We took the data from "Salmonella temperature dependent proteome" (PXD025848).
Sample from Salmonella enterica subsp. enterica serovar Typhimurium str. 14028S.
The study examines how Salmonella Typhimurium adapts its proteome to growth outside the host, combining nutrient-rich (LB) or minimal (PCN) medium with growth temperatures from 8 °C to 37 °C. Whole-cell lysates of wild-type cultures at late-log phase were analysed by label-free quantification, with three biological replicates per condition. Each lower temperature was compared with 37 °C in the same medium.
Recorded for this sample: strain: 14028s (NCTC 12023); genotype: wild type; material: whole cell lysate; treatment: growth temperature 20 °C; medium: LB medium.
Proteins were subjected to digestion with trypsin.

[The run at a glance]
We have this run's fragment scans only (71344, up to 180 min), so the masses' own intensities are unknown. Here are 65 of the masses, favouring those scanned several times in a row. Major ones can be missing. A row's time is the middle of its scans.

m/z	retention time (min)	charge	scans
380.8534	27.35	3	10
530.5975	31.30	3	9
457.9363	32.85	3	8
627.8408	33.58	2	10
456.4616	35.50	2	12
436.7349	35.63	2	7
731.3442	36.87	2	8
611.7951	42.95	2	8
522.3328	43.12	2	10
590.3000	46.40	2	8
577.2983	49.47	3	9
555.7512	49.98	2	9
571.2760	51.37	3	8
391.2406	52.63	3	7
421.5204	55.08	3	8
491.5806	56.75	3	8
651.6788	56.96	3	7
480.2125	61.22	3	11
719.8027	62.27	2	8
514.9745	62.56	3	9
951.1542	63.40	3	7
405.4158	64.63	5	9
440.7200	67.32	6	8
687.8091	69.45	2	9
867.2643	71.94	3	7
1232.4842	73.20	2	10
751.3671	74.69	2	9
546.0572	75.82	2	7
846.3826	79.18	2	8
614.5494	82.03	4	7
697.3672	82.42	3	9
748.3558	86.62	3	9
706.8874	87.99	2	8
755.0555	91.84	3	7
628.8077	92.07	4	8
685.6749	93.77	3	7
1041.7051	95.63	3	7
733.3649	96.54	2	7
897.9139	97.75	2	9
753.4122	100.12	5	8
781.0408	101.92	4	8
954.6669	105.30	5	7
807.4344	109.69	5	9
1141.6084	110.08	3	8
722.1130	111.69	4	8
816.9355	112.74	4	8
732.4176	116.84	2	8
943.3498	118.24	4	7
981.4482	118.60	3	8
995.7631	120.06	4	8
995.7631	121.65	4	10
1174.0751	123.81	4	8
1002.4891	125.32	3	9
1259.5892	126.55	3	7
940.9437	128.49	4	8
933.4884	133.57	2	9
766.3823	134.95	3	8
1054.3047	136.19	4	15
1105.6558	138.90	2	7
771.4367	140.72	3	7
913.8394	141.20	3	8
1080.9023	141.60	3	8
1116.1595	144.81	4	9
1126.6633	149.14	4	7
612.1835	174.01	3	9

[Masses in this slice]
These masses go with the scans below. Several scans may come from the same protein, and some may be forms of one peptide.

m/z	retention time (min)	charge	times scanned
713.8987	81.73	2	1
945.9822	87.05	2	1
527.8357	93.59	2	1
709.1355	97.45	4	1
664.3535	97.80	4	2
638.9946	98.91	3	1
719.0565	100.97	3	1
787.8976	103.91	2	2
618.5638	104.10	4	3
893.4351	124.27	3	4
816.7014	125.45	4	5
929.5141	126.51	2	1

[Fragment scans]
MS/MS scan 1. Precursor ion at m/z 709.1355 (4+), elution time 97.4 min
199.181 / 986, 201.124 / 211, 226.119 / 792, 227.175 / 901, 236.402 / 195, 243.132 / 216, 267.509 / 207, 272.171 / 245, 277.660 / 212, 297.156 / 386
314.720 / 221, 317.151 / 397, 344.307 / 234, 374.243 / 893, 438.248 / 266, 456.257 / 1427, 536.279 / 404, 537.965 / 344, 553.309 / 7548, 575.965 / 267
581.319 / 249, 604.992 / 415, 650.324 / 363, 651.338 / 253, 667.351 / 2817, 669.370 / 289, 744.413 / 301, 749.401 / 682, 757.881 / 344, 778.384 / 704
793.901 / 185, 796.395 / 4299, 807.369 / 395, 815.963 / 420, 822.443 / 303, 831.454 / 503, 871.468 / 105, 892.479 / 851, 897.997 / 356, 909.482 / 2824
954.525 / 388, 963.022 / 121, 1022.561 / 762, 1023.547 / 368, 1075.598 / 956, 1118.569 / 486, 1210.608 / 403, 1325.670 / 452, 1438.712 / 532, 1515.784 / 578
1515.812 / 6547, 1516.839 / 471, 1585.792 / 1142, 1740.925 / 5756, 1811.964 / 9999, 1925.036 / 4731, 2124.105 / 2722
Interpreted peaks: y2 +PR (272.171); y4 +PS (456.257); y5 +P (553.309); y6 +N (667.351); y7 +E (796.395); y8 +I (909.482); y9 +L (1022.561); b2 +LI (227.175); b3 +F (374.243); b14 (1515.812); b16 +PQ (1740.925); b17 +A (1811.964); b18 +L (1925.036); b18(2+) (963.022); y4-18 (438.248); y5-17 (536.279); y6-17 (650.324); y7-18 (778.384); y10-18 (1075.598); b14-18(2+) (749.401); a2 (199.181); internal-PQ (226.119); internal-IE (243.132); internal-PQA (297.156)
Leading candidate: LIFIDKGRIAEDGSPQALIENPPSPR
Probability: 0.90
Protein: Glutamine ABC transporter ATP-binding protein (glnQ, A0A0F6AYY5)

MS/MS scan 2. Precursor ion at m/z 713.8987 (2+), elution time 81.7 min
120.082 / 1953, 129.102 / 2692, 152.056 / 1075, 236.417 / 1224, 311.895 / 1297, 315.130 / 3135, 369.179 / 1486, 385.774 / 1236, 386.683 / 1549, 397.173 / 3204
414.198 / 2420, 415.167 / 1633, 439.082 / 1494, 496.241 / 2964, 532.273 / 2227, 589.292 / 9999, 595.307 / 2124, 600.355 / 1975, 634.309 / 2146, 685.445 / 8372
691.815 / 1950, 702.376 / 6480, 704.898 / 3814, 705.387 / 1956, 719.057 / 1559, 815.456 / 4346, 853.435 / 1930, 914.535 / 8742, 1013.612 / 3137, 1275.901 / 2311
Interpreted peaks: y6 (532.273); y7 +G (589.292); y8 +I (702.376); y9 +I (815.456); y10 +V (914.535); y11 +V (1013.612); b3 +QGE (315.130); b4 +V (414.198); y1-18 (129.102); b4-17 (397.173); b5-17 (496.241); b6-17 (595.307); precursor-18(2+) (704.898); precursor-17(2+) (705.387)
Leading candidate: QGEVVVIIGPSGSGK
Probability: 0.99
Protein: Glutamine ABC transporter ATP-binding protein (glnQ, A0A0F6AYY5)

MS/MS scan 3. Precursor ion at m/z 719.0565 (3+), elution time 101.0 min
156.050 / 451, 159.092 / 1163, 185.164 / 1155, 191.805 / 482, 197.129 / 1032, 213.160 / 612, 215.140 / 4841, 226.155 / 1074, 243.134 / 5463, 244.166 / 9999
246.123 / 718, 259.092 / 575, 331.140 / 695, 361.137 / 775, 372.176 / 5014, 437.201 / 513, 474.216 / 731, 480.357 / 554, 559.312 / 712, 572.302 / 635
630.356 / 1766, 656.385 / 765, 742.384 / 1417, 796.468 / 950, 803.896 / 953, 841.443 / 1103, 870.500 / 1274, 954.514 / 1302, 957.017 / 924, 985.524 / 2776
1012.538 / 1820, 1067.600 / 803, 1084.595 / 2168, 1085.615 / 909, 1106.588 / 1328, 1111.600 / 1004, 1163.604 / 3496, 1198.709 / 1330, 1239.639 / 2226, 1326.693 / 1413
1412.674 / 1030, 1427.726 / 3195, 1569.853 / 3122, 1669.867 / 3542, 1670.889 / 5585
Interpreted peaks: y2 +PK (244.166); y5 +VND (572.302); y8 +GLK (870.500); y9 +D (985.524); y10 +V (1084.595); y15 (1569.853); y16 +T (1670.889); y18(2+) +EI (957.017); b2 +LE (243.134); b3 +E (372.176); y2-18 (226.155); y19-18(2+) (1012.538); a2 (215.140); internal-IV-28 (185.164); internal-IV (213.160); internal-EE (259.092); internal-TSGD (361.137)
Leading candidate: LEEITSGDLIVDGLKVNDPK
Probability: 0.90
Protein: Glutamine ABC transporter ATP-binding protein (glnQ, A0A0F6AYY5)
Likely also present: SWGAEYIAADVVR, charge 2, m/z 718.86; its peaks: b3 (331.140); y6 (630.356); y10 (1106.588); y11 (1163.604)

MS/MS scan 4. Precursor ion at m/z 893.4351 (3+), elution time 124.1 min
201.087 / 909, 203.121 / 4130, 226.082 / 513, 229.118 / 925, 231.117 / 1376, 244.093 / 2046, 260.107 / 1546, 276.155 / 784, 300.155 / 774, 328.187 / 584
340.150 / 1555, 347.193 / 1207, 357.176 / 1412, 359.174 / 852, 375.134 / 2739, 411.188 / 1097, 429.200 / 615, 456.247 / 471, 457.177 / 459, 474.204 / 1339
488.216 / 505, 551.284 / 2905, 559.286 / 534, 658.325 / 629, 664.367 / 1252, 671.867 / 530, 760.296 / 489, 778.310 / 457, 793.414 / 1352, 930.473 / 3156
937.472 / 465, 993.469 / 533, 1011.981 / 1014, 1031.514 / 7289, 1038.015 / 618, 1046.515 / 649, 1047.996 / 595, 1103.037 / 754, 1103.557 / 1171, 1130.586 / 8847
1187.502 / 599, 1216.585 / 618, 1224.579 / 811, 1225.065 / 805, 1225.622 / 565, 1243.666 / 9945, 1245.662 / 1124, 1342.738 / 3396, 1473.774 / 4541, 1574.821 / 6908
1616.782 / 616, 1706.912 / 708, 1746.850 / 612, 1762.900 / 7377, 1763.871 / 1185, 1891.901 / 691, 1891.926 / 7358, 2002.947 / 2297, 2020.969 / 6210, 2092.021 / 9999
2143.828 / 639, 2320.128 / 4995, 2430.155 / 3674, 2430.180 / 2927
Interpreted peaks: y2 +EK (276.155); y3 +A (347.193); y5 +GF (551.284); y6 +I (664.367); y7 +E (793.414); y8 +H (930.473); y9 +T (1031.514); y10 +V (1130.586); y11 +I (1243.666); y12 +V (1342.738); y12(2+) (671.867); y13 +M (1473.774); y14 +T (1574.821); y16 +GM (1762.900); y17 +E (1891.926); y18 +E (2020.969); y19 +A (2092.021); y19(2+) (1046.515); y20(2+) +L (1103.037); y21 +D (2320.128); y22(2+) +Q (1224.579); b2 +VM (231.117); b3 +Q (359.174); b4 +D (474.204); b6 +LA (658.325); y17-18(2+) (937.472); y18-18 (2002.947); y19-17(2+) (1038.015); y22-18 (2430.180); b4-17 (457.177); b11-18 (1187.502); a2 (203.121); internal-AE (201.087); internal-DL (229.118); internal-QD (244.093); internal-MQ (260.107); internal-DLA (300.155); internal-QDL (357.176); internal-MQD (375.134); internal-DLAE (429.200); internal-MQDL (488.216)
Leading candidate: VMQDLAEEGMTMVIVTHEIGFAEK
Probability: 0.99
Protein: Glutamine ABC transporter ATP-binding protein (glnQ, A0A0F6AYY5)

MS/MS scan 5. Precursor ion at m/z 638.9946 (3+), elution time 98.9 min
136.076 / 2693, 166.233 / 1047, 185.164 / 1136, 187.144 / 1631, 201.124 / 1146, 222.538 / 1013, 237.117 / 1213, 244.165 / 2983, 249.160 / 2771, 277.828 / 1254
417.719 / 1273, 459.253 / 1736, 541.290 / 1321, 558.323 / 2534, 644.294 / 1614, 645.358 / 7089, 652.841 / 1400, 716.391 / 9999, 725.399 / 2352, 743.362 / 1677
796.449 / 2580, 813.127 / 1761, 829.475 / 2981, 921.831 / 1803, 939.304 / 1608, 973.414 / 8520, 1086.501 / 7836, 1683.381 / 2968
Interpreted peaks: y2 +PK (244.165); y4 +SQ (459.253); y5 +V (558.323); y6 +S (645.358); y7 +A (716.391); y8 +L (829.475); b6 (644.294); b7 +V (743.362); b9 +DD (973.414); b10 +L (1086.501); y5-17 (541.290)
Leading candidate: KEEDAAVDDLLASVSQPK
Probability: 0.99
Protein: Fatty acid oxidation complex subunit alpha (fadB, Q9L6L5)

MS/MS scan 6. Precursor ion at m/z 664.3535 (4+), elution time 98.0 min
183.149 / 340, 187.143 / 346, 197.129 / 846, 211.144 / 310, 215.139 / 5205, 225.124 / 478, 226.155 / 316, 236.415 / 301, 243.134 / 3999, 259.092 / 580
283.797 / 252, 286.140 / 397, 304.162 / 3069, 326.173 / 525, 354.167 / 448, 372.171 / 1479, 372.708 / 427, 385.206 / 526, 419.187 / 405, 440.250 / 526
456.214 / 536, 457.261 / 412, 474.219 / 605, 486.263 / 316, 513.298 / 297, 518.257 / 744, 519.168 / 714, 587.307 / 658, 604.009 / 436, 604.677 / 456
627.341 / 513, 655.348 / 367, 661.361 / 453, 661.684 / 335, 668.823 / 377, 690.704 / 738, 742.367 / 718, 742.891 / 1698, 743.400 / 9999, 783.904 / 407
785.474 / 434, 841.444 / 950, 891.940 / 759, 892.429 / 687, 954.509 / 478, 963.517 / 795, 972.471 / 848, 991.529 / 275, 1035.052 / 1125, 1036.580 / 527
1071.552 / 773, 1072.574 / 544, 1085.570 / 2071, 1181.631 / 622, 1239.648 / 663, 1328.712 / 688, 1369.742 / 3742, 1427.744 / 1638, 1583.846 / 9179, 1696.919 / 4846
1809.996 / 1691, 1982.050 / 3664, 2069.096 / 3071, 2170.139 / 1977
Relative to scan 3, the neutral mass is about 499.24 Da heavier. The peaks in common include scan 3's b2 and b3. Shifted by that mass: scan 3's y2 to 743.400 (y6 here), y8 to 1369.742 (y12 here), y15 to 2069.096 (y19 here), y16 to 2170.139 (y20 here).
Interpreted peaks: y2 +ER (304.162); y3 +D (419.187); y4 +V (518.257); y6 +PK (743.400); y8 +ND (972.471); y12 (1369.742); y12(3+) (457.261); y13(2+) +D (742.891); y15 +IV (1696.919); y16 +L (1809.996); y16(3+) (604.009); y18 +GD (1982.050); y18(2+) (991.529); y18(3+) (661.361); y19 +S (2069.096); y19(2+) (1035.052); y20 +T (2170.139); y20(2+) (1085.570); b2 +LE (243.134); b3 +E (372.171); b10 (1071.552); b15 (1583.846); y10-18 (1181.631); y17-17(2+) (954.509); b2-18 (225.124); b3-18 (354.167); b15-17(2+) (783.904); a2 (215.139); internal-PK (226.155); internal-EE (259.092); internal-GDL (286.140); internal-IVDG (385.206); internal-DPKV (440.250)
Leading candidate: LEEITSGDLIVDGLKVNDPKVDER
Probability: 0.99
Protein: Glutamine ABC transporter ATP-binding protein (glnQ, A0A0F6AYY5)

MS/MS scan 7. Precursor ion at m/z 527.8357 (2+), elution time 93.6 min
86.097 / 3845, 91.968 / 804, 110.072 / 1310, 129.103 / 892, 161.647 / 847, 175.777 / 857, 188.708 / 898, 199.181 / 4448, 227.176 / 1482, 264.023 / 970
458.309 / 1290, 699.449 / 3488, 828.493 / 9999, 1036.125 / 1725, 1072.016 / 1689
Interpreted peaks: y4 (458.309); y7 +GAI (699.449); y8 +E (828.493); b2 +LI (227.176); a2 (199.181); immonium L/I (86.097)
Leading candidate: LIEGAIAVLR
Probability: 0.90
Protein: Fatty acid oxidation complex subunit alpha (fadB, Q9L6L5)

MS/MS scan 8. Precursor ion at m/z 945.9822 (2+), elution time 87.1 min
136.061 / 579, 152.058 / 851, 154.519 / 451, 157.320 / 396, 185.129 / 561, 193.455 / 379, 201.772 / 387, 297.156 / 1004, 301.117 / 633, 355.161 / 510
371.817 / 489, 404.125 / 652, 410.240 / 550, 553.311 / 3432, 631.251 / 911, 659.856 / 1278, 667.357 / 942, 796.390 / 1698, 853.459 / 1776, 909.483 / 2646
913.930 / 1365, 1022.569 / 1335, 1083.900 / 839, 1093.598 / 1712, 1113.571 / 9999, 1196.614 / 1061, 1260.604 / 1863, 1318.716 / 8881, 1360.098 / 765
Compared with scan 1, the neutral mass is about 942.56 Da lighter. Shared peaks include that scan's y5, y6, y7, y8 and y9.
Interpreted peaks: y5 (553.311); y6 +N (667.357); y7 +E (796.390); y8 +I (909.483); y9 +L (1022.569); y10 +A (1093.598); y12 +PQ (1318.716); y12(2+) (659.856); b2 +IA (185.129); internal-PQA (297.156); internal-PQAL (410.240)
Leading candidate: IAEDGSPQALIENPPSPR
Probability: 0.90
Protein: Glutamine ABC transporter ATP-binding protein (glnQ, A0A0F6AYY5)
Likely also present: NEC(cam)QVM(ox)PYPNPADIAR, charge 2, m/z 945.93; its peaks: b3 (404.125); b5 (631.251); y8 (853.459); y10 (1113.571); y11 (1260.604)

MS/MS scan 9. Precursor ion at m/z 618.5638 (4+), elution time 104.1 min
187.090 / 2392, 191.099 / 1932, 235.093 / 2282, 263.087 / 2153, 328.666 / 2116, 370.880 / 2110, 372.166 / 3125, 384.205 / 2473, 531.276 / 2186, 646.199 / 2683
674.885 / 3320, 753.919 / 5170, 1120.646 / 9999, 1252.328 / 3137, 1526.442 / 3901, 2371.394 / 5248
Interpreted peaks: y9 (1120.646); y11(2+) +LD (674.885); y13(2+) +SA (753.919); b2 +MM (263.087); a2 (235.093)
Leading candidate: MMLFDEPTSALDPELRHEVLK
Probability: 0.60
Protein: Glutamine ABC transporter ATP-binding protein (glnQ, A0A0F6AYY5), if the peptide is right

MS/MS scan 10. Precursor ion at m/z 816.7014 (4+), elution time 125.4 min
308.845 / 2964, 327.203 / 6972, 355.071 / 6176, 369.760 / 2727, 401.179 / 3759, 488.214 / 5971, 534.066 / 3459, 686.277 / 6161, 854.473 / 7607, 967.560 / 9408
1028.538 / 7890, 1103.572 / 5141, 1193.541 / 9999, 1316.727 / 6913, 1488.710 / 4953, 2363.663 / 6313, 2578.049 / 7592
Interpreted peaks: y11 (1316.727); y17(2+) (1028.538); b7 (854.473); b8 +L (967.560)
Leading candidate: RLNEVIELLQPAWQKEPDLNLTQFLQK
Probability: 0.60
Protein: Protein YihD (yihD, A0A0F6B9G0), if the peptide is right

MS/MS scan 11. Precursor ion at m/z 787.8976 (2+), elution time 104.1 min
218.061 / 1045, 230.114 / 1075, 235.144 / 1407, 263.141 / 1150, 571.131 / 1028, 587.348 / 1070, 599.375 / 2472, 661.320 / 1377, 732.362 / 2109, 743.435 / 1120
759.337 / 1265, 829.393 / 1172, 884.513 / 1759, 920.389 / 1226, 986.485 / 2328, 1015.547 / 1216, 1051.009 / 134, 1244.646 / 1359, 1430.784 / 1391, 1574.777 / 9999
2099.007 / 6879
Interpreted peaks: y5 (599.375); y8 +GDI (884.513); y9 +M (1015.547); y11 +TQ (1244.646); b2 +GC(cam) (218.061)
Leading candidate: GC(cam)LTQMGDIPLEIK
Probability: 0.90
Protein: Chorismate synthase (aroC, P58729)

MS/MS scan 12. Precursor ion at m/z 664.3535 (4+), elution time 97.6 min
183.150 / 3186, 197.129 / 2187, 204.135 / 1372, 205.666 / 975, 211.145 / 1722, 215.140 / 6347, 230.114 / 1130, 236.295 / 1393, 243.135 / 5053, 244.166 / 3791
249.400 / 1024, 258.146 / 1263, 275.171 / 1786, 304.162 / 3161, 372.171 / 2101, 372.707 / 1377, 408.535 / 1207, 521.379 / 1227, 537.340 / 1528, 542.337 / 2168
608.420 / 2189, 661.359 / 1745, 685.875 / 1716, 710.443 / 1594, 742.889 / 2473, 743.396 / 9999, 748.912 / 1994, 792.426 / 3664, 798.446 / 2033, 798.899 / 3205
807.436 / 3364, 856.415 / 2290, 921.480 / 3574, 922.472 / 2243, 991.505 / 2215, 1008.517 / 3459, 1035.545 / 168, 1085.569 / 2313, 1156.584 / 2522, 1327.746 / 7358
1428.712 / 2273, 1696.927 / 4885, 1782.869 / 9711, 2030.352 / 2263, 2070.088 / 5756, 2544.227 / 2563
The same precursor as scan 6 and at about the same time. The peaks in common include scan 6's b2, b3, y2, y6, y13(2+), y15, y18(3+) and y20(2+).
Interpreted peaks: y2 +ER (304.162); y6 (743.396); y13(2+) (742.889); y15 +IV (1696.927); y18(3+) +GDL (661.359); y20(2+) +TS (1085.569); b2 +LE (243.135); b3 +E (372.171); b15(2+) (792.426); a2 (215.140)
Leading candidate: LEEITSGDLIVDGLKVNDPKVDER
Probability: 0.90
Protein: Glutamine ABC transporter ATP-binding protein (glnQ, A0A0F6AYY5)
Likely also present: VKAPVIVQFSNGGASFIAGK, charge 3, m/z 664.04; its peaks: y2 (204.135); y3 (275.171); y9 (807.436); y10 (921.480); y11 (1008.517)

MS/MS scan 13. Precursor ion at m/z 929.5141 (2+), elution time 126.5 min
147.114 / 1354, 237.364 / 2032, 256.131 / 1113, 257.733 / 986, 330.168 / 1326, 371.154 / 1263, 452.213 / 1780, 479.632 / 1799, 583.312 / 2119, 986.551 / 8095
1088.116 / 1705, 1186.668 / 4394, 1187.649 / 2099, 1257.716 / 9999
Interpreted peaks: y1 +K (147.114); y9 (986.551); y11 +SL (1186.668); y12 +A (1257.716); b3 +LDT (330.168); b6-18 (583.312)
Leading candidate: LDTATVASLGQALEVLEK
Probability: 0.90
Protein: Fatty acid oxidation complex subunit alpha (fadB, Q9L6L5)

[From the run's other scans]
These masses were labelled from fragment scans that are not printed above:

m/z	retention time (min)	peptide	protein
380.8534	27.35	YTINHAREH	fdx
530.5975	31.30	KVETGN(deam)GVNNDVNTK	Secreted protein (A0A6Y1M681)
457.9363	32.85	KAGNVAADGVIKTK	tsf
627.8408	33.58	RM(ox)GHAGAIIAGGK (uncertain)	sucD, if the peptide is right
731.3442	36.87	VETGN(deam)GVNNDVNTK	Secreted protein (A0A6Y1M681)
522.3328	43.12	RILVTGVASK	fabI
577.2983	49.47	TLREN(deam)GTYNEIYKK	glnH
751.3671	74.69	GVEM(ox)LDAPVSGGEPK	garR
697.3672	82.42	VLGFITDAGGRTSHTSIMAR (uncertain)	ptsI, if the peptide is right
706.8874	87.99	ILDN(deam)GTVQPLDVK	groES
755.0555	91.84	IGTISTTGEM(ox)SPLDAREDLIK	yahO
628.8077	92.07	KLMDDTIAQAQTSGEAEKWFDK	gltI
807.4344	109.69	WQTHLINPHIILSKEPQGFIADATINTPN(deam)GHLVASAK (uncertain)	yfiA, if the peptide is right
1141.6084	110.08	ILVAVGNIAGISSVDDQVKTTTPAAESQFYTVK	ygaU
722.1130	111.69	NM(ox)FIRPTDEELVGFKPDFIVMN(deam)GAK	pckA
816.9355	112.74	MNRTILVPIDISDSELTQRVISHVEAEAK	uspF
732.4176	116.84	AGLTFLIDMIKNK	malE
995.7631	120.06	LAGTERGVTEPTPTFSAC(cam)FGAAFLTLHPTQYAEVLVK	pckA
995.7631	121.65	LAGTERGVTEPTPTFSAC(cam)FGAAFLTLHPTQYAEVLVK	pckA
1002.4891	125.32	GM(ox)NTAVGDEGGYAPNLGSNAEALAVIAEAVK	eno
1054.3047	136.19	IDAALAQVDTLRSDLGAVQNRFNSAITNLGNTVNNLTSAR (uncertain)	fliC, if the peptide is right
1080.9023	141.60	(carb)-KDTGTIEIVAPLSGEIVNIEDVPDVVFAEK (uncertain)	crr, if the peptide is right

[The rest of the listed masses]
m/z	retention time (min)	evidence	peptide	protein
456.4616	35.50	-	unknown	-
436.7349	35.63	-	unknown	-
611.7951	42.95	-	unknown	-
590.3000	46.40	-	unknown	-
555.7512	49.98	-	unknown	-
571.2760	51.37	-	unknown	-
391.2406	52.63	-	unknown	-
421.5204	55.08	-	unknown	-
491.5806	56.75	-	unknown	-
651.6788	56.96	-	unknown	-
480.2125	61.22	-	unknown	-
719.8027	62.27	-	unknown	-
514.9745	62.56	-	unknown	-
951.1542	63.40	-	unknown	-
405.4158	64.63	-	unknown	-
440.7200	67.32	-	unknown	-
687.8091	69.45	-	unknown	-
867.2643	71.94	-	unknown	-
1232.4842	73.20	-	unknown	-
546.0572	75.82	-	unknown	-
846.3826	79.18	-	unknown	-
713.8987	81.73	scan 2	QGEVVVIIGPSGSGK	glnQ
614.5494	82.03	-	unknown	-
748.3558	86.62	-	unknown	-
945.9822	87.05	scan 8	IAEDGSPQALIENPPSPR	glnQ
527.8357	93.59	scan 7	LIEGAIAVLR	fadB
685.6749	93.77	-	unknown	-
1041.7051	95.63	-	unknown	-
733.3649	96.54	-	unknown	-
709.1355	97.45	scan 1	LIFIDKGRIAEDGSPQALIENPPSPR	glnQ
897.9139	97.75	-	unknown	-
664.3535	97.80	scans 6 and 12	LEEITSGDLIVDGLKVNDPKVDER	glnQ
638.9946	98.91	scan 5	KEEDAAVDDLLASVSQPK	fadB
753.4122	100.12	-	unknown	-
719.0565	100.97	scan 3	LEEITSGDLIVDGLKVNDPK	glnQ
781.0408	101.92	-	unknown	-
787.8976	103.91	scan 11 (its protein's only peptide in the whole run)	GC(cam)LTQMGDIPLEIK	aroC (rests on one peptide)
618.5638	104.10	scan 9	MMLFDEPTSALDPELRHEVLK (uncertain)	glnQ, if the peptide is right
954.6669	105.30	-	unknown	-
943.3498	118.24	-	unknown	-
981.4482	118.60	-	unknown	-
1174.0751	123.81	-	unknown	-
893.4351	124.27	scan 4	VMQDLAEEGMTMVIVTHEIGFAEK	glnQ
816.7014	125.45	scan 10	RLNEVIELLQPAWQKEPDLNLTQFLQK (uncertain)	yihD, if the peptide is right
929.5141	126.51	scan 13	LDTATVASLGQALEVLEK	fadB
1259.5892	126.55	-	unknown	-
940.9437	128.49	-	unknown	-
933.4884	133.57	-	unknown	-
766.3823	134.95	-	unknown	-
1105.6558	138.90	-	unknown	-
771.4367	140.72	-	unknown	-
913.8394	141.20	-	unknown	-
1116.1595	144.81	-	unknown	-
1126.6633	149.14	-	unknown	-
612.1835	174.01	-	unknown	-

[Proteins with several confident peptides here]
- Scans 1, 2, 3, 4, 6, 8 and 12: 6 peptides of Glutamine ABC transporter ATP-binding protein (glnQ, A0A0F6AYY5). These scans cover residues 26-40, 50-73, 178-201 and 206-231 of its 240 residues. Scan 9 may belong here too.
- Scans 5, 7 and 13: 3 peptides of Fatty acid oxidation complex subunit alpha (fadB, Q9L6L5). These scans cover residues 31-48, 193-202 and 602-619 of its 729 residues.